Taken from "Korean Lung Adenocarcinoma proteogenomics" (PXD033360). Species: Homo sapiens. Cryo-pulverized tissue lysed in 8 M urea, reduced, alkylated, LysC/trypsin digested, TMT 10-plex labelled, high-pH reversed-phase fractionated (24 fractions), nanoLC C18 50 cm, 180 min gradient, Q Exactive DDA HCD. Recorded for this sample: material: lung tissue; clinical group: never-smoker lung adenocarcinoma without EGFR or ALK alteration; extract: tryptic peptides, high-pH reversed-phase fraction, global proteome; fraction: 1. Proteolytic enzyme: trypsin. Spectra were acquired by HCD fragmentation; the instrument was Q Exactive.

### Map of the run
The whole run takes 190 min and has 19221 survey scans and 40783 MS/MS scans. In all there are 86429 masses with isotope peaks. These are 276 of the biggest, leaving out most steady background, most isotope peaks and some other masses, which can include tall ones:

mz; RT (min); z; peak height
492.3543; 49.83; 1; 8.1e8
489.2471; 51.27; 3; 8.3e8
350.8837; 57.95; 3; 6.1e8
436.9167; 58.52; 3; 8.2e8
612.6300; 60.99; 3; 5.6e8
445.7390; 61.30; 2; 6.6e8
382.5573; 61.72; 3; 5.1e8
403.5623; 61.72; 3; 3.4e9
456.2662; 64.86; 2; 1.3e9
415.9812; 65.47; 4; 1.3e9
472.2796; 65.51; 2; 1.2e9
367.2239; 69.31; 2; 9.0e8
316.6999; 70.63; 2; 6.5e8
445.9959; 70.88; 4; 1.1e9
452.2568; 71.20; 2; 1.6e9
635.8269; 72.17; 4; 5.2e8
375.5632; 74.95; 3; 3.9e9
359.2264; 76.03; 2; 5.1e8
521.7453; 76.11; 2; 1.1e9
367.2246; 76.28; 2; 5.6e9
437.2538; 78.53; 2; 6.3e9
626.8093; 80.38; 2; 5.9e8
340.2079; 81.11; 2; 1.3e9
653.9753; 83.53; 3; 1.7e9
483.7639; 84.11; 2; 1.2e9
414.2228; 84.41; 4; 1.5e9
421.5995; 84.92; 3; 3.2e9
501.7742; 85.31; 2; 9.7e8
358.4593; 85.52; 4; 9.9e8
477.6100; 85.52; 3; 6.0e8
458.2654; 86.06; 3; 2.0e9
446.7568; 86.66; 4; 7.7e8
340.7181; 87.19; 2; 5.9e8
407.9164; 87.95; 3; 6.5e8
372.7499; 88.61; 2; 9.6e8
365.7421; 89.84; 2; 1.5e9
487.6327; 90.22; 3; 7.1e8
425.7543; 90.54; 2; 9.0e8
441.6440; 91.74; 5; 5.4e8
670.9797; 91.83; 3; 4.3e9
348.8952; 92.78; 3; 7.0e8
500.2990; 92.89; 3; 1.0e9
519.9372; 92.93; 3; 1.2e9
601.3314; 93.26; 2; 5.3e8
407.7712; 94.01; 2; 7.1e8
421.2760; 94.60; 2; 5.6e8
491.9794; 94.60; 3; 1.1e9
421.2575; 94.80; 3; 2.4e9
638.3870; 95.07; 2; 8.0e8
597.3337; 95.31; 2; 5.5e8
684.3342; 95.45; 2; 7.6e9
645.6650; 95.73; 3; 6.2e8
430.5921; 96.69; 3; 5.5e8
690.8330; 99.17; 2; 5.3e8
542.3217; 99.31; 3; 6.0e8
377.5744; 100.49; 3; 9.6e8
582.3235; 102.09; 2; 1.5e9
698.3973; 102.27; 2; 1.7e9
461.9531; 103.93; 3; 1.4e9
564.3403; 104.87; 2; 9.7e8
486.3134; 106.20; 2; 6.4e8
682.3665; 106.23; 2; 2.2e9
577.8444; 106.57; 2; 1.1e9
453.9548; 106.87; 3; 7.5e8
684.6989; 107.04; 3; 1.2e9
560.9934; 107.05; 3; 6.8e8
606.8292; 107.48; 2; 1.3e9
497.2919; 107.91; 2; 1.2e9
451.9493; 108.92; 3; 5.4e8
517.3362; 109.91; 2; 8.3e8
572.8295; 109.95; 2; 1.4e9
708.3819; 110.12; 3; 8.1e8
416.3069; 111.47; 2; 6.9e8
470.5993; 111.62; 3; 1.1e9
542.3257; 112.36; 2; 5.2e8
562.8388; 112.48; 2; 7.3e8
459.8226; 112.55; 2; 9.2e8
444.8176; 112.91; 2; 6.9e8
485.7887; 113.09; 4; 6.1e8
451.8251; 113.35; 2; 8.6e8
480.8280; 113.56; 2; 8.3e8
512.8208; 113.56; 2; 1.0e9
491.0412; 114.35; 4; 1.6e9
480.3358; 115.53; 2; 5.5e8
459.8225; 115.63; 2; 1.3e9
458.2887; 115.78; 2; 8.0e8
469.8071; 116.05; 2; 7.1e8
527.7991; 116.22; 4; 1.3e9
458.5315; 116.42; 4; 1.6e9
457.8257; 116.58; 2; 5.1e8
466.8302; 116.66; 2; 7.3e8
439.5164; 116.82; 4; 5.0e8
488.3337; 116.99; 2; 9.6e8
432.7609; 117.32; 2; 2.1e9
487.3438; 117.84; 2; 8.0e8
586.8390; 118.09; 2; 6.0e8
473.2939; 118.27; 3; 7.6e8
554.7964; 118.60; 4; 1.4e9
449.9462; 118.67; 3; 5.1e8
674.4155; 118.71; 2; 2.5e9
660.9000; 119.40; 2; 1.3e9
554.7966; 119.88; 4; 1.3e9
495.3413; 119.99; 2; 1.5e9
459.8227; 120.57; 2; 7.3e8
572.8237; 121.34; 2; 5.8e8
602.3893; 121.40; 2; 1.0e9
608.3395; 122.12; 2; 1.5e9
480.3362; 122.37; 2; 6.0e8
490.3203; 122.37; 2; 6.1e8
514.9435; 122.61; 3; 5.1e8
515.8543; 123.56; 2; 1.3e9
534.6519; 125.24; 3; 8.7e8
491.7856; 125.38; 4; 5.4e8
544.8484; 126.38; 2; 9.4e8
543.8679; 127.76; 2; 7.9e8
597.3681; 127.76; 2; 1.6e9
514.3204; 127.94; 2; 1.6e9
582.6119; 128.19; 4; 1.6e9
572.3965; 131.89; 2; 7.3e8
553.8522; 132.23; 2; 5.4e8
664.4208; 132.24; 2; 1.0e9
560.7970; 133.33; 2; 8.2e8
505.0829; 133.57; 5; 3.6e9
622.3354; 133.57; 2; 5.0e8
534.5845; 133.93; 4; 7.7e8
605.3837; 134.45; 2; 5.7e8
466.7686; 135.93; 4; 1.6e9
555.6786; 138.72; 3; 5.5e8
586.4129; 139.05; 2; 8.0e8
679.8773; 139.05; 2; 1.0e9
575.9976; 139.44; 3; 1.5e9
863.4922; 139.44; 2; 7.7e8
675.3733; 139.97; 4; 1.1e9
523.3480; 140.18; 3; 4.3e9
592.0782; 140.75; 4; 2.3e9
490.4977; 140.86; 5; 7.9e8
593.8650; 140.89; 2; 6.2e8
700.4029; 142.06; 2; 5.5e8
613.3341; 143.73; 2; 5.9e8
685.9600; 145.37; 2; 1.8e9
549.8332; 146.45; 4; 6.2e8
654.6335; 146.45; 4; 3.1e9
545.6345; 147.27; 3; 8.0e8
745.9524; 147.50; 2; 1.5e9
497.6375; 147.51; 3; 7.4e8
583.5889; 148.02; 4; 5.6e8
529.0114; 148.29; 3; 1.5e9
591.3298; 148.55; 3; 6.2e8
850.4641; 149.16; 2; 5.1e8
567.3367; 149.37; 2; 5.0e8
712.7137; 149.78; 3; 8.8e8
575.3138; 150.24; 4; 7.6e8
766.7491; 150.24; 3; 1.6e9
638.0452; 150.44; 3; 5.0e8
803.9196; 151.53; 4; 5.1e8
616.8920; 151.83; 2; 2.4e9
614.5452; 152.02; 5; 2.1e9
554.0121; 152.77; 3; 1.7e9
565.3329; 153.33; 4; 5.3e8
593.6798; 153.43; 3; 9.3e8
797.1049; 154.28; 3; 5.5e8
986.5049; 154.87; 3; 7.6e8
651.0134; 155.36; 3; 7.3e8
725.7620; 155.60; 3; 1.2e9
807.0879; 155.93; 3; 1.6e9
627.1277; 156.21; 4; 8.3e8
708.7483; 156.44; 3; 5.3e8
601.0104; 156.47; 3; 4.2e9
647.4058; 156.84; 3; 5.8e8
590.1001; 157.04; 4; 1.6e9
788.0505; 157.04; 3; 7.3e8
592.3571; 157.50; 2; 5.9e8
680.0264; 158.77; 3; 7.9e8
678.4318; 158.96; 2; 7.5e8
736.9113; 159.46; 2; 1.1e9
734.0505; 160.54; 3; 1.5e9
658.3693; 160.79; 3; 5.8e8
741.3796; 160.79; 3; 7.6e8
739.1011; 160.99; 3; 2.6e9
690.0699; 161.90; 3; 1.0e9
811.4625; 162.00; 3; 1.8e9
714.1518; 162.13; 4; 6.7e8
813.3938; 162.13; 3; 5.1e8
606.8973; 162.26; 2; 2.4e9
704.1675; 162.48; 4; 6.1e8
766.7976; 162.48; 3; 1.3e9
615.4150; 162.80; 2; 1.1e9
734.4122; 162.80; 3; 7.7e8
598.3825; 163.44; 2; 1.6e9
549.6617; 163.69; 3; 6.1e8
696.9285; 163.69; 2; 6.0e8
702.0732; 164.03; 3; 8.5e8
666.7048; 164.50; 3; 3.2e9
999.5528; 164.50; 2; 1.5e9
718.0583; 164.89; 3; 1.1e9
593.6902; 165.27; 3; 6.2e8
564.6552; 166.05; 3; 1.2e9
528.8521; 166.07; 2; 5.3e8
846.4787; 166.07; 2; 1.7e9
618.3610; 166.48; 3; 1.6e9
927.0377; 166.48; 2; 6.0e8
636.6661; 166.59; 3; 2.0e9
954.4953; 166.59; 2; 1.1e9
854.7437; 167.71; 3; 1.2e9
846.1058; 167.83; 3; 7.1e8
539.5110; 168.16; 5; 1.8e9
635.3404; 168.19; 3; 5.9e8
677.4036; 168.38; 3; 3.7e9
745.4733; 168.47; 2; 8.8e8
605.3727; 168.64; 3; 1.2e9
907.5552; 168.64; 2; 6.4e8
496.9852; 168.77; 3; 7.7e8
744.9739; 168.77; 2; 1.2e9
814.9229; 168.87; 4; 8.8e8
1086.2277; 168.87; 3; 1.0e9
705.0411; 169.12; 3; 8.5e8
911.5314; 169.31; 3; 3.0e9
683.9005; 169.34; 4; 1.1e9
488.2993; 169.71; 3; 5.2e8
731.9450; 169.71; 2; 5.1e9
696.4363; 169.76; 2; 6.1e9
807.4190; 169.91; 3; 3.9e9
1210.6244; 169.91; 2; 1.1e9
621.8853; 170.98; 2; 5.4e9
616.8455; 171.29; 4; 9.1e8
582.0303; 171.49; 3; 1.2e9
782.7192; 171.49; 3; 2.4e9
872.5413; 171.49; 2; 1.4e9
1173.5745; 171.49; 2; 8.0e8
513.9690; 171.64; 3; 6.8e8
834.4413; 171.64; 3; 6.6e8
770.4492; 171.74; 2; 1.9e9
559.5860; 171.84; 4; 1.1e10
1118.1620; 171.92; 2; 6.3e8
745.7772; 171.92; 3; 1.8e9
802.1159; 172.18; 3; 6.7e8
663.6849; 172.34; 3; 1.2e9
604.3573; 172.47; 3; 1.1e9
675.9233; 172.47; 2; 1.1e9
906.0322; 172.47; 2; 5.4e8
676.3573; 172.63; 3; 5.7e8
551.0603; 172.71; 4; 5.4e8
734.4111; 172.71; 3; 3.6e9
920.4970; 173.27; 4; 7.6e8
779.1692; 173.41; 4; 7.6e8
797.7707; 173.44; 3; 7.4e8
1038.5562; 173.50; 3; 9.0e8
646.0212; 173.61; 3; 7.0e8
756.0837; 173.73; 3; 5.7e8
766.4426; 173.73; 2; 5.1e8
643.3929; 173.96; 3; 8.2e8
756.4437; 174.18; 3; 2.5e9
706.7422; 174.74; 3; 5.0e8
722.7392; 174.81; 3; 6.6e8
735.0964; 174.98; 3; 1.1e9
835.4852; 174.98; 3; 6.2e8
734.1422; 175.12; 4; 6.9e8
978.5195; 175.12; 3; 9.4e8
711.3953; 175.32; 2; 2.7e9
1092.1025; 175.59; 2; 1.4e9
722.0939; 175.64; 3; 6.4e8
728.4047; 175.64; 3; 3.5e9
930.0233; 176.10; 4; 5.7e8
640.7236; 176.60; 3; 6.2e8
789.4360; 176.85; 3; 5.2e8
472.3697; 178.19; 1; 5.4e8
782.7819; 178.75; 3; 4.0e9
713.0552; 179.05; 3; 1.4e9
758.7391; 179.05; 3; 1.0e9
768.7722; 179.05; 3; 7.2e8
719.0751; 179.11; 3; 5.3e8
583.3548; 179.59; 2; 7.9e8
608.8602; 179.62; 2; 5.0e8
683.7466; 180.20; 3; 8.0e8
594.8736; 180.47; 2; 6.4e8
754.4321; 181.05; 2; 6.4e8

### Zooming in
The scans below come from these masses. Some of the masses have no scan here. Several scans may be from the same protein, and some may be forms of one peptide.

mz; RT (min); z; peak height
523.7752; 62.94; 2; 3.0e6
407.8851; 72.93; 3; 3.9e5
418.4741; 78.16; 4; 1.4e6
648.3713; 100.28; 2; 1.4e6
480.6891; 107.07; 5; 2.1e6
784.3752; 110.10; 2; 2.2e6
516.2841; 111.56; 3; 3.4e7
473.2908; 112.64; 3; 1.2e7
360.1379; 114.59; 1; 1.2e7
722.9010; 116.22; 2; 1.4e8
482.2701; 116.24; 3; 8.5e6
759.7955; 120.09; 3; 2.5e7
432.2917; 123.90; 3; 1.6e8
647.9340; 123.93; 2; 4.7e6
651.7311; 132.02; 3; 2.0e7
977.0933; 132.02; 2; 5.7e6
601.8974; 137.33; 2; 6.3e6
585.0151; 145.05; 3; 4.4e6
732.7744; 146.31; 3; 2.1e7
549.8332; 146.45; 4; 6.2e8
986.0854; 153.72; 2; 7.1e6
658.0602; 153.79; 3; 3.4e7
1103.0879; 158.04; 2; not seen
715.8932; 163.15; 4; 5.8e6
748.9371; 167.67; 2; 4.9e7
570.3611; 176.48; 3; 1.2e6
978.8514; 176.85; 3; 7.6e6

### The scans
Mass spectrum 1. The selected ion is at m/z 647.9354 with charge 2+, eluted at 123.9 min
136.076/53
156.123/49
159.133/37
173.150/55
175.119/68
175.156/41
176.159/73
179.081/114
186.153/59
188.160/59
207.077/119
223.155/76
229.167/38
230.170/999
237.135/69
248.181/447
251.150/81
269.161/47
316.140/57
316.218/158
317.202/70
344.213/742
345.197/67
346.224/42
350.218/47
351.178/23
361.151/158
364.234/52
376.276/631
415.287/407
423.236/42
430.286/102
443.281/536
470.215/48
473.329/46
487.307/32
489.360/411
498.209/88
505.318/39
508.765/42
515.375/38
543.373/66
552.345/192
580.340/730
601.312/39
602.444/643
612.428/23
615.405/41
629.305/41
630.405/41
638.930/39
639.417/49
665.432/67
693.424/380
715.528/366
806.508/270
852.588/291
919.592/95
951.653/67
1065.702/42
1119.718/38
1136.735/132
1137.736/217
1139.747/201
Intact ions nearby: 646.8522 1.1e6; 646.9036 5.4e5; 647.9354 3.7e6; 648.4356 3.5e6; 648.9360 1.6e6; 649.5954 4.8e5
Top hit: (tmt)-NVHILLK(tmt)
Match confidence: confident, 99%
Source protein: Laminin subunit alpha-3 (LAMA3, Q16787)
What each peak is: 376.276 is y(1) | 489.360 is y(2) | 602.444 is y(3) | 715.528 is y(4) | 852.588 is y(5) | 951.653 is y(6) | 344.213 is b(1) | 443.281 is b(2) | 580.340 is b(3) | 693.424 is b(4) | 806.508 is b(5) | 919.592 is b(6) | 316.218 is a(1) | 415.287 is a(2) | 552.345 is a(3) | 665.432 is a(4) | 638.930 is parent-H2O^2 | 639.417 is parent-NH3^2 | 223.155 is int HI-CO | 237.135 is int VH | 251.150 is int HI | 350.218 is int VHI | 364.234 is int HIL | 230.170 is cleaved tag

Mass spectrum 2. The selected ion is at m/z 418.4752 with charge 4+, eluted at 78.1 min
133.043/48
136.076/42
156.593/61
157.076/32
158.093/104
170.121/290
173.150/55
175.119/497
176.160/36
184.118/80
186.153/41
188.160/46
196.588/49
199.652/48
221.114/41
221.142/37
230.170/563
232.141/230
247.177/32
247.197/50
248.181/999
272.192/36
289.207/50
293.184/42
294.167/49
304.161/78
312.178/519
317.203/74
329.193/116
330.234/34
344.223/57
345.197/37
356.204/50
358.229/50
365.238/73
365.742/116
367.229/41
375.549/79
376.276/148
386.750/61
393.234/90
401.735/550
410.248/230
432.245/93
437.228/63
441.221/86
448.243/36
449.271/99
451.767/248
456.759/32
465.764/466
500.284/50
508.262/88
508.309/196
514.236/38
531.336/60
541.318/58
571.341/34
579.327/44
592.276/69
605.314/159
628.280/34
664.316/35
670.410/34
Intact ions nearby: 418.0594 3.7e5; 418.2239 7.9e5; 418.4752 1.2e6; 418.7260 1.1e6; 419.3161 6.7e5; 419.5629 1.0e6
Top hit: (tmt)-STLRDQINSDHR
Match confidence: confident, 99%
Source protein: Splicing factor 3A subunit 3 (SF3A3, Q12874)
What each peak is: 175.119 is y(1) | 312.178 is y(2) | 156.593 is y(2)^2 | 514.236 is y(4) | 628.280 is y(5) | 317.203 is b(1) | 531.336 is b(3) | 344.223 is b(4)^2 | 401.735 is b(5)^2 | 465.764 is b(6)^2 | 579.327 is b(8)^2 | 158.093 is y(1)-NH3 | 294.167 is y(2)-H2O | 670.410 is b(4)-NH3 | 456.759 is b(6)-H2O^2 | 289.207 is a(1) | 230.170 is cleaved tag

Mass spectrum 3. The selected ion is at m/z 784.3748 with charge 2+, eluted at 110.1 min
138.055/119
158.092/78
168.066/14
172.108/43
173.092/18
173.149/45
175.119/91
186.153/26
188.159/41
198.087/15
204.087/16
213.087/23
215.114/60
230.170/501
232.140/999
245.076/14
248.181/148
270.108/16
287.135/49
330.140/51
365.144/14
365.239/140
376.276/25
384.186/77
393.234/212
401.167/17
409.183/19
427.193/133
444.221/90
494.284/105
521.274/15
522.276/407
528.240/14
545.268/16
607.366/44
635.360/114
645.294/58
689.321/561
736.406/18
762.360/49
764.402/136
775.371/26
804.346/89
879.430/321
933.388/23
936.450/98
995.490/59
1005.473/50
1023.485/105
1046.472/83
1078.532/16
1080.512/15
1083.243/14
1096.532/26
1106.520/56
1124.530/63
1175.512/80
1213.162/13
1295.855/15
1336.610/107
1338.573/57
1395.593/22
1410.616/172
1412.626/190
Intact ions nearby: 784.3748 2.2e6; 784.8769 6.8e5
Top hit: (tmt)-YEIEDGSTPN(deam)GR
Match confidence: confident, 99%
Source protein: Laminin subunit alpha-3 (LAMA3, Q16787)
What each peak is: 175.119 is y(1) | 232.140 is y(2) | 444.221 is y(4) | 545.268 is y(5) | 689.321 is y(7) | 804.346 is y(8) | 933.388 is y(9) | 1046.472 is y(10) | 1175.512 is y(11) | 393.234 is b(1) | 522.276 is b(2) | 635.360 is b(3) | 764.402 is b(4) | 879.430 is b(5) | 936.450 is b(6) | 1023.485 is b(7) | 1124.530 is b(8) | 1336.610 is b(10) | 158.092 is y(1)-NH3 | 215.114 is y(2)-NH3 | 330.140 is y(3)-NH3 | 427.193 is y(4)-NH3 | 528.240 is y(5)-NH3 | 1005.473 is b(7)-H2O | 1106.520 is b(8)-H2O | 365.239 is a(1) | 494.284 is a(2) | 607.366 is a(3) | 736.406 is a(4) | 995.490 is a(7) | 1096.532 is a(8) | 775.371 is parent-H2O^2 | 213.087 is int PN(deam) | 245.076 is int ED | 270.108 is int PN(deam)G | 401.167 is int STPN(deam) | 230.170 is cleaved tag

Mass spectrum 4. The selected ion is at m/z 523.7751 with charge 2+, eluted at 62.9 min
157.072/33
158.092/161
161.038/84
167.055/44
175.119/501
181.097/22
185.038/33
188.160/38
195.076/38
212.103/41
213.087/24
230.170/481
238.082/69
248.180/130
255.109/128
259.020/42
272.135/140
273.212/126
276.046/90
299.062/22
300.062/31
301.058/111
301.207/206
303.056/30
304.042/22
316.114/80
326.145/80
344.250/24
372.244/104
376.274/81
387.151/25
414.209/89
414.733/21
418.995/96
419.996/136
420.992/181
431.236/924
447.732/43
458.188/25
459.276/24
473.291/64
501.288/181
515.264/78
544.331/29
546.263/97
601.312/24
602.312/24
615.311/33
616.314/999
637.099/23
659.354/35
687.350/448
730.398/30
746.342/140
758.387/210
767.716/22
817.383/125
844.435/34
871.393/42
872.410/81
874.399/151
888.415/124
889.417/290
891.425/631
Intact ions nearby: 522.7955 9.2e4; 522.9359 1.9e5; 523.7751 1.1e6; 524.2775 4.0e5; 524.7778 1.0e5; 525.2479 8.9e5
Top hit: (tmt)-AAEDAANR
Match confidence: confident, 99%
Source protein: Laminin subunit alpha-3 (LAMA3, Q16787)
What each peak is: 175.119 is y(1) | 431.236 is y(4) | 546.263 is y(5) | 746.342 is y(7) | 301.207 is b(1) | 372.244 is b(2) | 501.288 is b(3) | 616.314 is b(4) | 687.350 is b(5) | 758.387 is b(6) | 158.092 is y(1)-NH3 | 272.135 is y(2)-NH3 | 414.209 is y(4)-NH3 | 273.212 is a(1) | 344.250 is a(2) | 473.291 is a(3) | 659.354 is a(5) | 730.398 is a(6) | 515.264 is parent-NH3^2 | 316.114 is int AED | 387.151 is int AEDA | 230.170 is cleaved tag

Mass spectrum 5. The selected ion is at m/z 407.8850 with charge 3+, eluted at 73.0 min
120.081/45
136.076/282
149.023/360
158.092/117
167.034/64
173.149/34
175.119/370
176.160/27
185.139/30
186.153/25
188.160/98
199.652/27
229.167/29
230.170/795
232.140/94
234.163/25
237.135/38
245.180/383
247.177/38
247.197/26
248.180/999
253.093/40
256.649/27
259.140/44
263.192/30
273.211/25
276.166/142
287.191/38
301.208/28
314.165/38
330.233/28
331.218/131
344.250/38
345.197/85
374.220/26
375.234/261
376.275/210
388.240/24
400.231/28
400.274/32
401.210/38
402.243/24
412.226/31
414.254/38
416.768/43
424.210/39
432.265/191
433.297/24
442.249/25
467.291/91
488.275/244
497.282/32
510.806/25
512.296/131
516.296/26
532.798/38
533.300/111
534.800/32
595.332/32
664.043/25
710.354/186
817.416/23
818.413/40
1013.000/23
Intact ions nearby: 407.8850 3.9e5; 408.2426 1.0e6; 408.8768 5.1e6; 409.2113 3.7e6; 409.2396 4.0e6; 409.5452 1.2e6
Top hit: (tmt)-TTYDHVTR
Match confidence: confident, 99%
Source protein: Pseudouridylate synthase TRUB2, mitochondrial (TRUB2, O95900)
What each peak is: 175.119 is y(1) | 276.166 is y(2) | 375.234 is y(3) | 512.296 is y(4) | 256.649 is y(4)^2 | 314.165 is y(5)^2 | 331.218 is b(1) | 432.265 is b(2) | 595.332 is b(3) | 710.354 is b(4) | 424.210 is b(5)^2 | 158.092 is y(1)-NH3 | 259.140 is y(2)-NH3 | 414.254 is b(2)-H2O | 136.076 is immonium Y | 230.170 is cleaved tag

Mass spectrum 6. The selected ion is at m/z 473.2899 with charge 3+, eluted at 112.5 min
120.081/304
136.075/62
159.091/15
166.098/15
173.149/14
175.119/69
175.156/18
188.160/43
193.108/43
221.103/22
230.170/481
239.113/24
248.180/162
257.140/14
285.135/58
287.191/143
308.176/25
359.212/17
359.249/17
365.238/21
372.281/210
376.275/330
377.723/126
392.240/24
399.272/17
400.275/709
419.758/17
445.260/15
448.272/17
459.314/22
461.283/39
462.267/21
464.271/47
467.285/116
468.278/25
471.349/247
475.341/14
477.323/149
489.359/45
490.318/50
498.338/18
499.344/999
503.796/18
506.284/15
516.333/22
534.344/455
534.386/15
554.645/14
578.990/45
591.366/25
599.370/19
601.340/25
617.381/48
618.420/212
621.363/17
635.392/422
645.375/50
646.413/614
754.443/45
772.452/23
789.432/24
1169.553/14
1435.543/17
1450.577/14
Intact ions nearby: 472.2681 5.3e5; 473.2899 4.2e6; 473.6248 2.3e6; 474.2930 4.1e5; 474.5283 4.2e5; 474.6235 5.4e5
Top hit: (tmt)-GLVFHTGTK(tmt)
Match confidence: confident, 99%
Source protein: Laminin subunit alpha-3 (LAMA3, Q16787)
What each peak is: 376.275 is y(1) | 477.323 is y(2) | 534.344 is y(3) | 635.392 is y(4) | 772.452 is y(5) | 287.191 is b(1) | 400.275 is b(2) | 499.344 is b(3) | 646.413 is b(4) | 392.240 is b(5)^2 | 359.249 is y(1)-NH3 | 459.314 is y(2)-H2O | 516.333 is y(3)-H2O | 617.381 is y(4)-H2O | 754.443 is y(5)-H2O | 377.723 is y(5)-H2O^2 | 462.267 is b(7)-H2O^2 | 372.281 is a(2) | 471.349 is a(3) | 618.420 is a(4) | 467.285 is parent-H2O^3 | 221.103 is int HT-H2O | 239.113 is int HT | 257.140 is int FH-CO | 285.135 is int FH | 120.081 is immonium F | 230.170 is cleaved tag

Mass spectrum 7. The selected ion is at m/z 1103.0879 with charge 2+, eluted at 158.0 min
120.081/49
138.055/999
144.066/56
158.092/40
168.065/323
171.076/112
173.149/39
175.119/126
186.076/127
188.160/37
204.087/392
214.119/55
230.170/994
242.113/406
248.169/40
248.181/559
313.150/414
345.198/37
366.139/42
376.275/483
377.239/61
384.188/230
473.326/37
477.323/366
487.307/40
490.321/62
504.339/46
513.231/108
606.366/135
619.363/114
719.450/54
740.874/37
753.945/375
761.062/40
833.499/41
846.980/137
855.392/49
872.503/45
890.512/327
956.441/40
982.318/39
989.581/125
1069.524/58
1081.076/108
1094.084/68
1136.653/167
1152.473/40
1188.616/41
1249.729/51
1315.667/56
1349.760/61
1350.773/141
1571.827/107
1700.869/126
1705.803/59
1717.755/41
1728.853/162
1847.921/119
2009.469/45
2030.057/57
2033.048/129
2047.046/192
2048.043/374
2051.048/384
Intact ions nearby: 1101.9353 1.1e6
Top hit: (ac)-GAAAAEADRTLFVGNLETK(tmt)
Match confidence: confident, 99%
Source protein: RNA-binding protein 7 (RBM7, Q9Y580)
What each peak is: 376.275 is y(1) | 477.323 is y(2) | 606.366 is y(3) | 719.450 is y(4) | 833.499 is y(5) | 890.512 is y(6) | 989.581 is y(7) | 1136.653 is y(8) | 1249.729 is y(9) | 1350.773 is y(10) | 753.945 is y(11)^2 | 846.980 is y(13)^2 | 171.076 is b(2) | 242.113 is b(3) | 313.150 is b(4) | 384.188 is b(5) | 513.231 is b(6) | 855.392 is b(9) | 956.441 is b(10) | 1069.524 is b(11) | 1315.667 is b(13) | 1728.853 is b(17) | 872.503 is y(6)-H2O | 214.119 is a(3) | 1700.869 is a(17) | 1094.084 is parent-H2O^2 | 120.081 is immonium F | 230.170 is cleaved tag

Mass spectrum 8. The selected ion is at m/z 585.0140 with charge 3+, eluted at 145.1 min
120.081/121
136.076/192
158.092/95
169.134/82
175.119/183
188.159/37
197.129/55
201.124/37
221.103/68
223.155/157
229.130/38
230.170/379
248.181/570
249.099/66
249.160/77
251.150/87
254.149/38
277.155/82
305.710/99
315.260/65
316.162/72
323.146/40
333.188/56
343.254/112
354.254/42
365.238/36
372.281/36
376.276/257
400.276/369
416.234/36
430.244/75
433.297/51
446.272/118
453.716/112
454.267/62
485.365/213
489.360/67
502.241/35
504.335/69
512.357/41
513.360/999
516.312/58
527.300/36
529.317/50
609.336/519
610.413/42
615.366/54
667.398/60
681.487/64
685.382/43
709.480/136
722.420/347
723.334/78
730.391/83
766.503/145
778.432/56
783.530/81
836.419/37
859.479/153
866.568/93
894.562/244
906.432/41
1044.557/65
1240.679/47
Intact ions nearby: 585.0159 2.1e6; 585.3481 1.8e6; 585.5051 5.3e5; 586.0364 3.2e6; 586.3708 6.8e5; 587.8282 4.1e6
Top hit: (tmt)-LGLPVGQHIYLSAR
Match confidence: confident, 99%
Source protein: NADH-cytochrome b5 reductase 3 (CYB5R3, P00387)
What each peak is: 175.119 is y(1) | 333.188 is y(3) | 446.272 is y(4) | 609.336 is y(5) | 722.420 is y(6) | 859.479 is y(7) | 430.244 is y(7)^2 | 1044.557 is y(9) | 1240.679 is y(11) | 343.254 is b(1) | 400.276 is b(2) | 513.360 is b(3) | 610.413 is b(4) | 709.480 is b(5) | 766.503 is b(6) | 894.562 is b(7) | 516.312 is b(8)^2 | 158.092 is y(1)-NH3 | 229.130 is y(2)-NH3 | 316.162 is y(3)-NH3 | 315.260 is a(1) | 372.281 is a(2) | 485.365 is a(3) | 681.487 is a(5) | 866.568 is a(7) | 169.134 is int PV-CO | 197.129 is int PV | 201.124 is int LS | 223.155 is int HI-CO | 249.160 is int IY-CO | 251.150 is int HI | 254.149 is int PVG | 277.155 is int IY | 323.146 is int GQH | 527.300 is int HIYL | 136.076 is immonium Y | 230.170 is cleaved tag

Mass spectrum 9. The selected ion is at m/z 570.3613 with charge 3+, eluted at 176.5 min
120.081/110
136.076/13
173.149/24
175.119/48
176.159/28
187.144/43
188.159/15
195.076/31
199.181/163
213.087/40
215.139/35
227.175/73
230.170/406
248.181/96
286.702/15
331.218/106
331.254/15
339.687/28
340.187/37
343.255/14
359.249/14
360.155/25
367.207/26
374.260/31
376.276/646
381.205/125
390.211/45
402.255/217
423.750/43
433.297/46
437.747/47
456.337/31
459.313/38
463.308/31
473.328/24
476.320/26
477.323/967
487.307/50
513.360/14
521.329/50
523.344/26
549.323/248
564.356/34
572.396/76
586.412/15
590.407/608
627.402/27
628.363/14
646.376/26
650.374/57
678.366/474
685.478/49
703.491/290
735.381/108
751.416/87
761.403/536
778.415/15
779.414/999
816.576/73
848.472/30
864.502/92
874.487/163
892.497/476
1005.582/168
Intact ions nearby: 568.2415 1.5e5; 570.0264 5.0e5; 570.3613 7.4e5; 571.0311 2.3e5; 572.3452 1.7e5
Top hit: (tmt)-TAFETIILLTK(tmt) with an M+1 precursor
Match confidence: confident, 99%
Source protein: GTP-binding protein 10 (GTPBP10, A4D1E9)
What each peak is: 376.276 is y(1) | 477.323 is y(2) | 590.407 is y(3) | 703.491 is y(4) | 816.576 is y(5) | 331.218 is b(1) | 402.255 is b(2) | 549.323 is b(3) | 678.366 is b(4) | 779.414 is b(5) | 892.497 is b(6) | 1005.582 is b(7) | 359.249 is y(1)-NH3 | 459.313 is y(2)-H2O | 572.396 is y(3)-H2O | 286.702 is y(3)-H2O^2 | 685.478 is y(4)-H2O | 761.403 is b(5)-H2O | 874.487 is b(6)-H2O | 374.260 is a(2) | 521.329 is a(3) | 650.374 is a(4) | 751.416 is a(5) | 864.502 is a(6) | 564.356 is parent-NH3^3 | 187.144 is int TI-CO | 199.181 is int II-CO | 215.139 is int TI | 227.175 is int II | 120.081 is immonium F | 230.170 is cleaved tag

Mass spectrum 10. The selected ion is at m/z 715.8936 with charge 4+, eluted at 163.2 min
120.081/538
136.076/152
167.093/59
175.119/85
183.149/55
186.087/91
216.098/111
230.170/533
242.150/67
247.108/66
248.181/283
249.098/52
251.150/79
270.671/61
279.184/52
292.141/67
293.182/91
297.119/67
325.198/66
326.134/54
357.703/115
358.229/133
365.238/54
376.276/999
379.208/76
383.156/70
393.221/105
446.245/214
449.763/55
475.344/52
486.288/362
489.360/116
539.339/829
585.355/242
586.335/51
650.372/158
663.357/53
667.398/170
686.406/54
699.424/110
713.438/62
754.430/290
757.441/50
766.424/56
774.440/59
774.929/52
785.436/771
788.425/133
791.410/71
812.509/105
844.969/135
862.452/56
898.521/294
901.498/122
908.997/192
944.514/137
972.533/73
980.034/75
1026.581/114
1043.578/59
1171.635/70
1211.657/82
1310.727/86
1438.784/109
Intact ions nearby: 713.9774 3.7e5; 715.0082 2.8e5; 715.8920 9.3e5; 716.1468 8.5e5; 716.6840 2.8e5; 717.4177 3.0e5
Top hit: (tmt)-QQVEALQGQVQHLQAAFSQYK(tmt) with an M+1 precursor
Match confidence: confident, 99%
Source protein: Pulmonary surfactant-associated protein D (SFTPD, P35247)
What each peak is: 376.276 is y(1) | 539.339 is y(2) | 667.398 is y(3) | 754.430 is y(4) | 901.498 is y(5) | 972.533 is y(6) | 1043.578 is y(7) | 1171.635 is y(8) | 358.229 is b(1) | 486.288 is b(2) | 585.355 is b(3) | 785.436 is b(5) | 898.521 is b(6) | 1026.581 is b(7) | 1211.657 is b(9) | 1310.727 is b(10) | 1438.784 is b(11) | 788.425 is b(12)^2 | 844.969 is b(13)^2 | 908.997 is b(14)^2 | 944.514 is b(15)^2 | 980.034 is b(16)^2 | 650.372 is y(3)-NH3 | 757.441 is a(5) | 186.087 is int QG | 216.098 is int SQ | 242.150 is int LQ | 251.150 is int HL | 379.208 is int QHL | 120.081 is immonium F | 136.076 is immonium Y | 230.170 is cleaved tag

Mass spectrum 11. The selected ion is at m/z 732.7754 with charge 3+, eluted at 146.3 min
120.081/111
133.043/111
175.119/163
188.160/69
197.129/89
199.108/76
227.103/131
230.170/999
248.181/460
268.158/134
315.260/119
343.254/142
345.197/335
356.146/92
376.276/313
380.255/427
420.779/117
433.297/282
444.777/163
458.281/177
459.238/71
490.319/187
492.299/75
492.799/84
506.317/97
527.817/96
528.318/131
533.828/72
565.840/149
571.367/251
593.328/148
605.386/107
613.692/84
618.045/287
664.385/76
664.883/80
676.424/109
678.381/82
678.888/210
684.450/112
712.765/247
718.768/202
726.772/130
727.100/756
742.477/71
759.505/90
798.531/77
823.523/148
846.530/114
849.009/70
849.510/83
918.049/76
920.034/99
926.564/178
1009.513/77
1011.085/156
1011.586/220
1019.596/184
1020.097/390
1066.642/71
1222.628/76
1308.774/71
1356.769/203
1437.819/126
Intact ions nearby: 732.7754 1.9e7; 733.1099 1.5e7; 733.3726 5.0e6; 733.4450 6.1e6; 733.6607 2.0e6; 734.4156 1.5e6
Top hit: (tmt)-DILLRPELEELRNK(tmt)
Match confidence: confident, 99%
Source protein: NADH-cytochrome b5 reductase 3 (CYB5R3, P00387)
What each peak is: 376.276 is y(1) | 490.319 is y(2) | 759.505 is y(4) | 380.255 is y(4)^2 | 444.777 is y(5)^2 | 565.840 is y(7)^2 | 1356.769 is y(9) | 678.888 is y(9)^2 | 926.564 is y(13)^2 | 618.045 is y(13)^3 | 345.197 is b(1) | 458.281 is b(2) | 571.367 is b(3) | 684.450 is b(4) | 420.779 is b(5)^2 | 1066.642 is b(7) | 533.828 is b(7)^2 | 1308.774 is b(9) | 1437.819 is b(10) | 742.477 is y(4)-NH3 | 918.049 is y(13)-NH3^2 | 823.523 is b(5)-NH3 | 726.772 is parent-H2O^3 | 727.100 is parent-NH3^3 | 199.108 is int PE-CO | 227.103 is int PE | 230.170 is cleaved tag

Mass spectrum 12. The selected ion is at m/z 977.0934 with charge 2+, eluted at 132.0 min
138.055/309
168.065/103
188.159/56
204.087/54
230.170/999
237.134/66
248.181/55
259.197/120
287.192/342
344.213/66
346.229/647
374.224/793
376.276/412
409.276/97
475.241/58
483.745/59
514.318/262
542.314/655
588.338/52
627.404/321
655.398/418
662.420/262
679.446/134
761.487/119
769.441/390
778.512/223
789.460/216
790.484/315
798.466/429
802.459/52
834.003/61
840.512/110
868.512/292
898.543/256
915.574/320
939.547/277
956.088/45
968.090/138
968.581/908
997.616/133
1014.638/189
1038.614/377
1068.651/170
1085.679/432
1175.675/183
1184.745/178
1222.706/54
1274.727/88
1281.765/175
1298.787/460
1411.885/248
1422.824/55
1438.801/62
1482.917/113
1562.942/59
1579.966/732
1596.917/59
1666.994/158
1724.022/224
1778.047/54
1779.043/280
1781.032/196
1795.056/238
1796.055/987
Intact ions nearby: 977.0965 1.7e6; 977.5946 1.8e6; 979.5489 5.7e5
Top hit: (tmt)-GSPAINVAVHVFRK(tmt)
Match confidence: confident, 99%
Source protein: Transthyretin (TTR, P02766)
What each peak is: 376.276 is y(1) | 679.446 is y(3) | 778.512 is y(4) | 915.574 is y(5) | 1014.638 is y(6) | 1085.679 is y(7) | 1184.745 is y(8) | 1298.787 is y(9) | 1411.885 is y(10) | 1482.917 is y(11) | 1579.966 is y(12) | 790.484 is y(12)^2 | 1666.994 is y(13) | 834.003 is y(13)^2 | 287.192 is b(1) | 374.224 is b(2) | 542.314 is b(4) | 655.398 is b(5) | 769.441 is b(6) | 868.512 is b(7) | 939.547 is b(8) | 1038.614 is b(9) | 1175.675 is b(10) | 588.338 is b(10)^2 | 789.460 is b(13)^2 | 662.420 is y(3)-NH3 | 761.487 is y(4)-NH3 | 898.543 is y(5)-NH3 | 997.616 is y(6)-NH3 | 1068.651 is y(7)-NH3 | 1281.765 is y(9)-NH3 | 1562.942 is y(12)-NH3 | 259.197 is a(1) | 346.229 is a(2) | 514.318 is a(4) | 627.404 is a(5) | 840.512 is a(7) | 968.090 is parent-H2O^2 | 968.581 is parent-NH3^2 | 237.134 is int VH | 230.170 is cleaved tag

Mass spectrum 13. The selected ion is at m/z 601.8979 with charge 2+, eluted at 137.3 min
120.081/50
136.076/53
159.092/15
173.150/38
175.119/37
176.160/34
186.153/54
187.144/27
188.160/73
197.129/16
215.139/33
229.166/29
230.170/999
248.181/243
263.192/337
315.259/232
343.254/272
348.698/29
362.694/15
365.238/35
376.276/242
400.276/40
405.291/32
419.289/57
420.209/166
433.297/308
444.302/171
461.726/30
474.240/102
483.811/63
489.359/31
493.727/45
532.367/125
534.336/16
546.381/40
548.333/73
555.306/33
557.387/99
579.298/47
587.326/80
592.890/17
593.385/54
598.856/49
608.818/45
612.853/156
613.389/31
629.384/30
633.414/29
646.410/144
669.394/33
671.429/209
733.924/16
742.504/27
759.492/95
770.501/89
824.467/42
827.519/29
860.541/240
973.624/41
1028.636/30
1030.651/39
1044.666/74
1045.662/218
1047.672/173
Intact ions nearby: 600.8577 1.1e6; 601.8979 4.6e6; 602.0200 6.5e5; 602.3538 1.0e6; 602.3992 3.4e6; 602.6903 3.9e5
Top hit: (tmt)-ITLNVGK(tmt)
Match confidence: confident, 99%
Source protein: Laminin subunit alpha-3 (LAMA3, Q16787)
What each peak is: 376.276 is y(1) | 433.297 is y(2) | 532.367 is y(3) | 646.410 is y(4) | 759.492 is y(5) | 860.541 is y(6) | 343.254 is b(1) | 444.302 is b(2) | 557.387 is b(3) | 671.429 is b(4) | 770.501 is b(5) | 827.519 is b(6) | 629.384 is y(4)-NH3 | 315.259 is a(1) | 742.504 is a(5) | 592.890 is parent-H2O^2 | 593.385 is parent-NH3^2 | 230.170 is cleaved tag

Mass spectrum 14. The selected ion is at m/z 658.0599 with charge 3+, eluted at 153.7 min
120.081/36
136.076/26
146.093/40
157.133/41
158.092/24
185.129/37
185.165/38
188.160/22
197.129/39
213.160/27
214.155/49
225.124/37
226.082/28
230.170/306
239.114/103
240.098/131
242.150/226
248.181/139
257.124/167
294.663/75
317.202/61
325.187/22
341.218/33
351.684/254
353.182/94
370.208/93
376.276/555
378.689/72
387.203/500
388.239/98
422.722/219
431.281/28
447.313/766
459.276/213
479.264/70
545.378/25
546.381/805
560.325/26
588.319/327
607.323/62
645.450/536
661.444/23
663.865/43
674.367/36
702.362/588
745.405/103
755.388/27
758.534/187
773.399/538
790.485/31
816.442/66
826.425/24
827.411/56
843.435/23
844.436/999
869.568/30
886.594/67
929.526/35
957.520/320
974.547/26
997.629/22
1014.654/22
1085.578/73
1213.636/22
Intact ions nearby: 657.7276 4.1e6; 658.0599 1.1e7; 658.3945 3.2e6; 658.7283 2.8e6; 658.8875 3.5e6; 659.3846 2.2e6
Top hit: (tmt)-SAAENAALQQLVVAK(tmt) with an M+1 precursor
Match confidence: confident, 99%
Source protein: Pulmonary surfactant-associated protein D (SFTPD, P35247)
What each peak is: 376.276 is y(1) | 447.313 is y(2) | 546.381 is y(3) | 645.450 is y(4) | 758.534 is y(5) | 886.594 is y(6) | 1014.654 is y(7) | 317.202 is b(1) | 388.239 is b(2) | 459.276 is b(3) | 588.319 is b(4) | 702.362 is b(5) | 773.399 is b(6) | 844.436 is b(7) | 957.520 is b(8) | 1085.578 is b(9) | 1213.636 is b(10) | 869.568 is y(6)-NH3 | 997.629 is y(7)-NH3 | 755.388 is b(6)-H2O | 826.425 is b(7)-H2O | 827.411 is b(7)-NH3 | 431.281 is a(3) | 560.325 is a(4) | 674.367 is a(5) | 745.405 is a(6) | 816.442 is a(7) | 929.526 is a(8) | 157.133 is int AL-CO | 185.129 is int AL | 185.165 is int LV-CO | 213.160 is int LV | 214.155 is int LQ-CO | 242.150 is int LQ | 257.124 is int QQ | 341.218 is int QLV | 370.208 is int LQQ | 230.170 is cleaved tag

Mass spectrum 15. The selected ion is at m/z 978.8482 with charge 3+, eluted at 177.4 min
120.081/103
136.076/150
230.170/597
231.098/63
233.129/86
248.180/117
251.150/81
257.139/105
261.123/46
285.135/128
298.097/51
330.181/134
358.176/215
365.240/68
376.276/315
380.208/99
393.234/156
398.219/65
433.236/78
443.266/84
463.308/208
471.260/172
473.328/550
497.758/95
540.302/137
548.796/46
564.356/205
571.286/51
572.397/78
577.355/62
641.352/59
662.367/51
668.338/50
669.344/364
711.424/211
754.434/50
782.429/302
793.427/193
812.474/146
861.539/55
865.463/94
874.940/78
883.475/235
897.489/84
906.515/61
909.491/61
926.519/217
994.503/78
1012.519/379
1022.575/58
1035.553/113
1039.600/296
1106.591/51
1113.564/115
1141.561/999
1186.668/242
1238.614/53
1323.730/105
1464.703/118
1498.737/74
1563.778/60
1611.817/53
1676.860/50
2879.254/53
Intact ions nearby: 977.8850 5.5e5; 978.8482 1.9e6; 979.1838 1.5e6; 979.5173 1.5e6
Top hit: (tmt)-YFEITEEPPYIHFLNTFTSK(tmt)
Match confidence: confident, 99%
Source protein: Coronin-1B (CORO1B, Q9BR76)
What each peak is: 376.276 is y(1) | 463.308 is y(2) | 564.356 is y(3) | 711.424 is y(4) | 812.474 is y(5) | 926.519 is y(6) | 1039.600 is y(7) | 1186.668 is y(8) | 1323.730 is y(9) | 662.367 is y(9)^2 | 897.489 is y(13)^2 | 393.234 is b(1) | 540.302 is b(2) | 669.344 is b(3) | 782.429 is b(4) | 883.475 is b(5) | 1012.519 is b(6) | 1141.561 is b(7) | 1238.614 is b(8) | 1498.737 is b(10) | 1611.817 is b(11) | 874.940 is b(12)^2 | 909.491 is y(6)-NH3 | 1022.575 is y(7)-NH3 | 865.463 is b(5)-H2O | 994.503 is b(6)-H2O | 365.240 is a(1) | 641.352 is a(3) | 754.434 is a(4) | 1113.564 is a(7) | 231.098 is int TE | 233.129 is int PY-CO | 251.150 is int IH | 257.139 is int HF-CO | 261.123 is int PY | 285.135 is int HF | 358.176 is int PPY | 398.219 is int IHF | 471.260 is int PPYI | 120.081 is immonium F | 136.076 is immonium Y | 230.170 is cleaved tag

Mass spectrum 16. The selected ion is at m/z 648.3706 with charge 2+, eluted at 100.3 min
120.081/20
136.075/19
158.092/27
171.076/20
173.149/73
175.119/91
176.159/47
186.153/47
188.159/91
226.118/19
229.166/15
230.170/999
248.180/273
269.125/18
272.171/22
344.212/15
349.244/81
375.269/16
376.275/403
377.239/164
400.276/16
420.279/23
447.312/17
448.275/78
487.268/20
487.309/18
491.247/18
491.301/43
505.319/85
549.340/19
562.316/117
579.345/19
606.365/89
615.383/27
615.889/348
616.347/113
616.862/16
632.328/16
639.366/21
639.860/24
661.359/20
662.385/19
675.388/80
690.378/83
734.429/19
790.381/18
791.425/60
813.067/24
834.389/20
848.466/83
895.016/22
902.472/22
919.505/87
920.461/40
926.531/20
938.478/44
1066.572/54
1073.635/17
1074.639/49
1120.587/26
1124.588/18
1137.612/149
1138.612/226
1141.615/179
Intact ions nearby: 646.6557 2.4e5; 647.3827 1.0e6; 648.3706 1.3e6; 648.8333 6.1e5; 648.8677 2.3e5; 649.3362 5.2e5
Top hit: (tmt)-FANQTEK(tmt)
Match confidence: confident, 99%
Source protein: NADH-cytochrome b5 reductase 3 (CYB5R3, P00387) (or a close relative)
What each peak is: 376.275 is y(1) | 505.319 is y(2) | 606.365 is y(3) | 734.429 is y(4) | 848.466 is y(5) | 919.505 is y(6) | 377.239 is b(1) | 448.275 is b(2) | 562.316 is b(3) | 690.378 is b(4) | 791.425 is b(5) | 920.461 is b(6) | 487.309 is y(2)-H2O | 349.244 is a(1) | 420.279 is a(2) | 662.385 is a(4) | 639.366 is parent-H2O^2 | 639.860 is parent-NH3^2 | 120.081 is immonium F | 230.170 is cleaved tag

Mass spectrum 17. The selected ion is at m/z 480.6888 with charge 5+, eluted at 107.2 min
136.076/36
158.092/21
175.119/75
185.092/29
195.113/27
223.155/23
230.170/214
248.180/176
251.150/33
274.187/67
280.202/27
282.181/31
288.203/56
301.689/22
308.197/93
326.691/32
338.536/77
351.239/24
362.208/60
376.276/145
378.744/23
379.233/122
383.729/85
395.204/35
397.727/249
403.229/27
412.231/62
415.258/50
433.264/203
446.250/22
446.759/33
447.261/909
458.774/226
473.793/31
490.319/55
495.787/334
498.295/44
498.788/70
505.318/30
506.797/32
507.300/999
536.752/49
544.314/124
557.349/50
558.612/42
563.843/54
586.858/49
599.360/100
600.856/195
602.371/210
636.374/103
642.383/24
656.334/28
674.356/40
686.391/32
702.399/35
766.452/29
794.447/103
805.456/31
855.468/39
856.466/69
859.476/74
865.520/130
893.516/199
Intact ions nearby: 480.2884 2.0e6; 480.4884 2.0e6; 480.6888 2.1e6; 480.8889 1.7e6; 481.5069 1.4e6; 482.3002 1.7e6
Top hit: (tmt)-RHEAAVPPLAIPSARPEK(tmt) with an M+2 precursor
Match confidence: confident, 99%
Source protein: Zinc finger CCCH domain-containing protein 14 (ZC3H14, Q6PJT7)
What each peak is: 376.276 is y(1) | 505.318 is y(2) | 602.371 is y(3) | 301.689 is y(3)^2 | 415.258 is y(5)^2 | 458.774 is y(6)^2 | 507.300 is y(7)^2 | 338.536 is y(7)^3 | 563.843 is y(8)^2 | 599.360 is y(9)^2 | 326.691 is b(3)^2 | 362.208 is b(4)^2 | 794.447 is b(5) | 397.727 is b(5)^2 | 893.516 is b(6) | 447.261 is b(6)^2 | 495.787 is b(7)^2 | 544.314 is b(8)^2 | 600.856 is b(9)^2 | 636.374 is b(10)^2 | 498.295 is y(7)-H2O^2 | 498.788 is y(7)-NH3^2 | 766.452 is a(5) | 865.520 is a(6) | 185.092 is int PS | 195.113 is int PP | 282.181 is int PLA | 308.197 is int PPL | 379.233 is int PPLA | 412.231 is int PSAR | 230.170 is cleaved tag

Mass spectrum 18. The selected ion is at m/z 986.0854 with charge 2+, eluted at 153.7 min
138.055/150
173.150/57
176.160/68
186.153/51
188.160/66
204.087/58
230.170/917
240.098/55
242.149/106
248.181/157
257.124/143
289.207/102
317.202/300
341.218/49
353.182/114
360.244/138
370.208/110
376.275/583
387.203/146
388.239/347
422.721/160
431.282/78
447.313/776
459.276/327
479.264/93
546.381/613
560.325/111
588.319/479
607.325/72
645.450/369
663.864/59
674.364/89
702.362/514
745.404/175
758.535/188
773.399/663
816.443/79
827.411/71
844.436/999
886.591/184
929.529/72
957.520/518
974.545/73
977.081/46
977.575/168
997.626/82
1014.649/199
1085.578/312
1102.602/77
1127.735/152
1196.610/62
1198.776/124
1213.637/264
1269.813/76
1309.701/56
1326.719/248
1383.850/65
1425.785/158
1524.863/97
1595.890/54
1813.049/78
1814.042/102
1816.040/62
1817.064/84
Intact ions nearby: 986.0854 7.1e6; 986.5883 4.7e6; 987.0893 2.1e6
Top hit: (tmt)-SAAENAALQQLVVAK(tmt)
Match confidence: confident, 99%
Source protein: Pulmonary surfactant-associated protein D (SFTPD, P35247)
What each peak is: 376.275 is y(1) | 447.313 is y(2) | 546.381 is y(3) | 645.450 is y(4) | 758.535 is y(5) | 886.591 is y(6) | 1014.649 is y(7) | 1127.735 is y(8) | 1198.776 is y(9) | 1269.813 is y(10) | 1383.850 is y(11) | 317.202 is b(1) | 388.239 is b(2) | 459.276 is b(3) | 588.319 is b(4) | 702.362 is b(5) | 773.399 is b(6) | 844.436 is b(7) | 957.520 is b(8) | 1085.578 is b(9) | 1213.637 is b(10) | 1326.719 is b(11) | 1425.785 is b(12) | 1524.863 is b(13) | 1595.890 is b(14) | 997.626 is y(7)-NH3 | 827.411 is b(7)-NH3 | 1196.610 is b(10)-NH3 | 1309.701 is b(11)-NH3 | 289.207 is a(1) | 360.244 is a(2) | 431.282 is a(3) | 560.325 is a(4) | 674.364 is a(5) | 745.404 is a(6) | 816.443 is a(7) | 929.529 is a(8) | 977.081 is parent-H2O^2 | 977.575 is parent-NH3^2 | 242.149 is int LQ | 257.124 is int QQ | 341.218 is int QLV | 370.208 is int LQQ | 230.170 is cleaved tag

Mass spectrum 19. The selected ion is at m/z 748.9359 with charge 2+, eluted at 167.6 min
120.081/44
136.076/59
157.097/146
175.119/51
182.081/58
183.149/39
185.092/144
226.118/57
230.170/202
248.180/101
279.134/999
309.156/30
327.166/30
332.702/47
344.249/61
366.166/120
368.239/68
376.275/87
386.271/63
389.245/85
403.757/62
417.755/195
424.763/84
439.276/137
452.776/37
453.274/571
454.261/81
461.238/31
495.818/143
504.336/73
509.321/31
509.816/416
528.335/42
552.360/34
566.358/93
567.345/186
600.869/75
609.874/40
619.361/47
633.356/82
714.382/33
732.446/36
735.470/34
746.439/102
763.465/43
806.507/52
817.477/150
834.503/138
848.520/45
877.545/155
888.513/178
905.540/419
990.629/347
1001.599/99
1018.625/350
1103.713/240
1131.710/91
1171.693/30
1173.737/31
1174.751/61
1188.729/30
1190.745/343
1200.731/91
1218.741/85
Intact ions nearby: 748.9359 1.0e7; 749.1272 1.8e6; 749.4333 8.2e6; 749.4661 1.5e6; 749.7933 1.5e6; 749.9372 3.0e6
Top hit: (tmt)-RYTIAALLSPY
Match confidence: confident, 99%
Source protein: Transthyretin (TTR, P02766)
What each peak is: 182.081 is y(1) | 279.134 is y(2) | 366.166 is y(3) | 386.271 is b(1) | 763.465 is b(4) | 834.503 is b(5) | 417.755 is b(5)^2 | 905.540 is b(6) | 453.274 is b(6)^2 | 1018.625 is b(7) | 509.816 is b(7)^2 | 1131.710 is b(8) | 566.358 is b(8)^2 | 1218.741 is b(9) | 609.874 is b(9)^2 | 461.238 is y(4)-H2O | 633.356 is b(3)-NH3 | 746.439 is b(4)-NH3 | 817.477 is b(5)-NH3 | 888.513 is b(6)-NH3 | 1001.599 is b(7)-NH3 | 1200.731 is b(9)-H2O | 600.869 is b(9)-H2O^2 | 735.470 is a(4) | 806.507 is a(5) | 877.545 is a(6) | 990.629 is a(7) | 1103.713 is a(8) | 1190.745 is a(9) | 157.097 is int SP-CO | 185.092 is int SP | 136.076 is immonium Y | 230.170 is cleaved tag

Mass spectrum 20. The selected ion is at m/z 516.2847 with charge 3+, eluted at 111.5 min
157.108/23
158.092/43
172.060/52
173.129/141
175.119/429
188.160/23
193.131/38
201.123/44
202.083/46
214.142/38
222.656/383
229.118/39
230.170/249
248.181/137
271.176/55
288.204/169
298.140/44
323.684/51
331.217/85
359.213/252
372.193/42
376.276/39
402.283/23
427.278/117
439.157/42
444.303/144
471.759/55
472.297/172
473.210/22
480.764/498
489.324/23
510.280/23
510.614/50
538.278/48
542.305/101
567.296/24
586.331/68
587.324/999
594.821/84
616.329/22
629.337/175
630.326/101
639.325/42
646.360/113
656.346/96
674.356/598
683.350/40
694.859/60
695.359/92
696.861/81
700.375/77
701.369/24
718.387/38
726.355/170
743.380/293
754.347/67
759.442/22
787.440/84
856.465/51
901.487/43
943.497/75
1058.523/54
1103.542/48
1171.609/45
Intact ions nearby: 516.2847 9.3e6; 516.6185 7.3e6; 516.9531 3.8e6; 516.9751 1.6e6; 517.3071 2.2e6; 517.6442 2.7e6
Top hit: (tmt)-ELDSLNSDRLR
Match confidence: confident, 99%
Source protein: D-beta-hydroxybutyrate dehydrogenase, mitochondrial (BDH1, Q02338)
What each peak is: 175.119 is y(1) | 288.204 is y(2) | 444.303 is y(3) | 222.656 is y(3)^2 | 646.360 is y(5) | 323.684 is y(5)^2 | 480.764 is y(8)^2 | 538.278 is y(9)^2 | 594.821 is y(10)^2 | 359.213 is b(1) | 472.297 is b(2) | 587.324 is b(3) | 674.356 is b(4) | 787.440 is b(5) | 901.487 is b(6) | 1103.542 is b(8) | 630.326 is b(9)^2 | 157.108 is y(1)-H2O | 158.092 is y(1)-NH3 | 271.176 is y(2)-NH3 | 427.278 is y(3)-NH3 | 214.142 is y(3)-NH3^2 | 542.305 is y(4)-NH3 | 629.337 is y(5)-NH3 | 743.380 is y(6)-NH3 | 372.193 is y(6)-NH3^2 | 856.465 is y(7)-NH3 | 943.497 is y(8)-NH3 | 471.759 is y(8)-H2O^2 | 1058.523 is y(9)-NH3 | 1171.609 is y(10)-NH3 | 656.346 is b(4)-H2O | 331.217 is a(1) | 759.442 is a(5) | 510.280 is parent-H2O^3 | 510.614 is parent-NH3^3 | 173.129 is int SL-CO | 201.123 is int SL | 202.083 is int NS | 229.118 is int LD | 473.210 is int NSDR | 230.170 is cleaved tag

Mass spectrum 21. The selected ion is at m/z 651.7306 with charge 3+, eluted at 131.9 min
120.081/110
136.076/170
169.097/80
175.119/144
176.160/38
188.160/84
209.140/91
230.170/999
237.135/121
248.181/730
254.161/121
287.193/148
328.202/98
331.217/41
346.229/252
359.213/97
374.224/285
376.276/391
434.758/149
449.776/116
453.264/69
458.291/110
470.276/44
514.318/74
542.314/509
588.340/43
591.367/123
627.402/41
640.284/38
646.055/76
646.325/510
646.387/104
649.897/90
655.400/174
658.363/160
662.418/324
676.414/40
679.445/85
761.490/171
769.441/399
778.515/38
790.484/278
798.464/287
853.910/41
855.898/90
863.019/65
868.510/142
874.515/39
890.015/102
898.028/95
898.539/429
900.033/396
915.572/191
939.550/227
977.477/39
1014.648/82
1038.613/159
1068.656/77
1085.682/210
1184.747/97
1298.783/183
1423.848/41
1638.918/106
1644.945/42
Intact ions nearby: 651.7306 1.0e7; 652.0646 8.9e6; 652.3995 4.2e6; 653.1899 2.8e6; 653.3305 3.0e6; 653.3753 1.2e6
The same neutral mass as scan 12, in a different charge state and at about the same time. The peaks in common include that scan's y(3), y(4), y(5), y(6), y(7), y(8), y(9) and y(12)^2.
Top hit: (tmt)-GSPAINVAVHVFRK(tmt)
Match confidence: confident, 99%
Source protein: Transthyretin (TTR, P02766)
What each peak is: 376.276 is y(1) | 679.445 is y(3) | 778.515 is y(4) | 915.572 is y(5) | 458.291 is y(5)^2 | 1014.648 is y(6) | 1085.682 is y(7) | 1184.747 is y(8) | 1298.783 is y(9) | 649.897 is y(9)^2 | 790.484 is y(12)^2 | 287.193 is b(1) | 374.224 is b(2) | 542.314 is b(4) | 655.400 is b(5) | 769.441 is b(6) | 868.510 is b(7) | 939.550 is b(8) | 1038.613 is b(9) | 588.340 is b(10)^2 | 662.418 is y(3)-NH3 | 761.490 is y(4)-NH3 | 898.539 is y(5)-NH3 | 449.776 is y(5)-NH3^2 | 1068.656 is y(7)-NH3 | 453.264 is b(3)-H2O | 346.229 is a(2) | 514.318 is a(4) | 627.402 is a(5) | 646.055 is parent-NH3^3 | 169.097 is int PA | 209.140 is int VH-CO | 237.135 is int VH | 120.081 is immonium F | 230.170 is cleaved tag | 646.387 is parent-NH3^3 iso1

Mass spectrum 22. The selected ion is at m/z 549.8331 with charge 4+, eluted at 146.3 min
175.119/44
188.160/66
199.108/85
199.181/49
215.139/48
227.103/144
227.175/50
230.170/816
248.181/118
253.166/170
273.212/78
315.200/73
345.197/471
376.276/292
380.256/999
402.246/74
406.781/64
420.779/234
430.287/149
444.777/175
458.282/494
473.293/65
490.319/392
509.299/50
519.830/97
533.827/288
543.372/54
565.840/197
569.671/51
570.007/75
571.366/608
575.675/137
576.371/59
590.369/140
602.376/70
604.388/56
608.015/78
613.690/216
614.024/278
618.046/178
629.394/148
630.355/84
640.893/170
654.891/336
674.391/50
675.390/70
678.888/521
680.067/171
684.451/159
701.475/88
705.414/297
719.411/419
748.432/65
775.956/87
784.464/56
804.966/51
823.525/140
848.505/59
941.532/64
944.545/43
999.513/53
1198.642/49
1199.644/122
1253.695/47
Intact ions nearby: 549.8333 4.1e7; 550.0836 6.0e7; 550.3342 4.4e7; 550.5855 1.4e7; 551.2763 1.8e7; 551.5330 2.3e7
The same neutral mass as scan 11, in a different charge state and at about the same time. Shared peaks include scan 11's b(7)^2, y(1), y(2), y(4)^2, y(5)^2, y(7)^2, y(9)^2 and y(13)^3.
Top hit: (tmt)-DILLRPELEELRNK(tmt)
Match confidence: confident, 99%
Source protein: NADH-cytochrome b5 reductase 3 (CYB5R3, P00387)
What each peak is: 376.276 is y(1) | 490.319 is y(2) | 380.256 is y(4)^2 | 444.777 is y(5)^2 | 509.299 is y(6)^2 | 565.840 is y(7)^2 | 678.888 is y(9)^2 | 618.046 is y(13)^3 | 345.197 is b(1) | 458.282 is b(2) | 571.366 is b(3) | 684.451 is b(4) | 420.779 is b(5)^2 | 533.827 is b(7)^2 | 590.369 is b(8)^2 | 654.891 is b(9)^2 | 719.411 is b(10)^2 | 775.956 is b(11)^2 | 569.671 is b(12)^3 | 473.293 is y(2)-NH3 | 629.394 is y(3)-NH3 | 315.200 is y(3)-NH3^2 | 748.432 is y(10)-NH3^2 | 804.966 is y(11)-NH3^2 | 823.525 is b(5)-NH3 | 430.287 is a(2) | 543.372 is a(3) | 199.108 is int PE-CO | 199.181 is int IL-CO | 227.103 is int PE | 227.175 is int IL | 230.170 is cleaved tag | 570.007 is b(12)^3 iso1

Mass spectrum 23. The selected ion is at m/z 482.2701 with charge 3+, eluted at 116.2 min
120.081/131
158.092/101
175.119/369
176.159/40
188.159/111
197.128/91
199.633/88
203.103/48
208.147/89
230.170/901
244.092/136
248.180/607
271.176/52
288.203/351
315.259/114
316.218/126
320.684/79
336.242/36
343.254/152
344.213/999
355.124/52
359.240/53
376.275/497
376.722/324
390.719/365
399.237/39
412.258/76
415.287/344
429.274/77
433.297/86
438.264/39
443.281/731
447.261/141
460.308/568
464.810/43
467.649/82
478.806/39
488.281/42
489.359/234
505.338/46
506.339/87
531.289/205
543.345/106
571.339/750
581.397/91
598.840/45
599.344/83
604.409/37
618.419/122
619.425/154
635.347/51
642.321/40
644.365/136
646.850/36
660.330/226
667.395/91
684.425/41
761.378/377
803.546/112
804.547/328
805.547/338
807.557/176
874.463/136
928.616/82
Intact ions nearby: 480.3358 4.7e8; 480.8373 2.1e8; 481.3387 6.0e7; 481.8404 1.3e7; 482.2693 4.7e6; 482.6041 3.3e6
Top hit: (tmt)-NVQLTENEIR
Match confidence: confident, 99%
Source protein: Serine/threonine-protein phosphatase PP1-alpha catalytic subunit (PPP1CA, P62136)
What each peak is: 175.119 is y(1) | 288.203 is y(2) | 531.289 is y(4) | 660.330 is y(5) | 761.378 is y(6) | 874.463 is y(7) | 344.213 is b(1) | 443.281 is b(2) | 571.339 is b(3) | 684.425 is b(4) | 158.092 is y(1)-NH3 | 271.176 is y(2)-NH3 | 399.237 is y(3)-H2O | 642.321 is y(5)-H2O | 667.395 is b(4)-NH3 | 316.218 is a(1) | 415.287 is a(2) | 543.345 is a(3) | 244.092 is int EN | 230.170 is cleaved tag

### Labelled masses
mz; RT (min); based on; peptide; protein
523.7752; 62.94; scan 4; (tmt)-AAEDAANR; LAMA3
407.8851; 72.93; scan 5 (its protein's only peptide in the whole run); (tmt)-TTYDHVTR; TRUB2 (rests on one peptide)
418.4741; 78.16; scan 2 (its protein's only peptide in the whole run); (tmt)-STLRDQINSDHR; SF3A3 (rests on one peptide)
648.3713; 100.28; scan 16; (tmt)-FANQTEK(tmt); CYB5R3 (or a close relative)
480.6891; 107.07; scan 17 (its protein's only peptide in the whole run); (tmt)-RHEAAVPPLAIPSARPEK(tmt) with an M+2 precursor; ZC3H14 (rests on one peptide)
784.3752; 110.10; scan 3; (tmt)-YEIEDGSTPN(deam)GR; LAMA3
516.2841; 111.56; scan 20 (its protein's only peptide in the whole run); (tmt)-ELDSLNSDRLR; BDH1 (rests on one peptide)
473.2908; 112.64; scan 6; (tmt)-GLVFHTGTK(tmt); LAMA3
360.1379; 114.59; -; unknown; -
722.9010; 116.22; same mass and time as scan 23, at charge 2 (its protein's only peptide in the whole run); (tmt)-NVQLTENEIR; PPP1CA (rests on one peptide)
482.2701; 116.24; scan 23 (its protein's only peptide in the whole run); (tmt)-NVQLTENEIR; PPP1CA (rests on one peptide)
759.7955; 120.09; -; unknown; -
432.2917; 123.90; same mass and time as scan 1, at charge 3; (tmt)-NVHILLK(tmt); LAMA3
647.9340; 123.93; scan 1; (tmt)-NVHILLK(tmt); LAMA3
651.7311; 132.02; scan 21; (tmt)-GSPAINVAVHVFRK(tmt); TTR
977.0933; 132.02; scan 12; (tmt)-GSPAINVAVHVFRK(tmt); TTR
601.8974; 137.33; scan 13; (tmt)-ITLNVGK(tmt); LAMA3
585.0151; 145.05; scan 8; (tmt)-LGLPVGQHIYLSAR; CYB5R3
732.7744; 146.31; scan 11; (tmt)-DILLRPELEELRNK(tmt); CYB5R3
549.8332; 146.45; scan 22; (tmt)-DILLRPELEELRNK(tmt); CYB5R3
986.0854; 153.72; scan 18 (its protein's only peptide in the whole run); (tmt)-SAAENAALQQLVVAK(tmt); SFTPD (rests on one peptide)
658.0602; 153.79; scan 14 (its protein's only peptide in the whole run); (tmt)-SAAENAALQQLVVAK(tmt) with an M+1 precursor; SFTPD (rests on one peptide)
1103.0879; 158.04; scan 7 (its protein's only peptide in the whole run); (ac)-GAAAAEADRTLFVGNLETK(tmt); RBM7 (rests on one peptide)
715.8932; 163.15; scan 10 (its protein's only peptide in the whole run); (tmt)-QQVEALQGQVQHLQAAFSQYK(tmt) with an M+1 precursor; SFTPD (rests on one peptide)
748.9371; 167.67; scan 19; (tmt)-RYTIAALLSPY; TTR
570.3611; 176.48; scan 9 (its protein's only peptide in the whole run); (tmt)-TAFETIILLTK(tmt) with an M+1 precursor; GTPBP10 (rests on one peptide)
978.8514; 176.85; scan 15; (tmt)-YFEITEEPPYIHFLNTFTSK(tmt); CORO1B

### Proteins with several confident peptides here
- Scans 1, 3, 4, 6 and 13: 5 peptides of Laminin subunit alpha-3 (LAMA3, Q16787). These scans cover residues 731-742, 773-779, 1943-1949, 2188-2195 and 3023-3031 of its 3333 residues.
- Scans 8, 11, 16 and 22: 3 peptides of NADH-cytochrome b5 reductase 3 (CYB5R3, P00387). These scans cover residues 71-84 and 208-228 of its 301 residues. 1 of the peptides could also come from a close relative.
- Scans 10, 14 and 18: 2 peptides of Pulmonary surfactant-associated protein D (SFTPD, P35247). These scans cover residues 229-249 and 293-307 of its 375 residues.
- Scans 12, 19 and 21: 2 peptides of Transthyretin (TTR, P02766). These scans cover residues 42-55 and 124-134 of its 147 residues.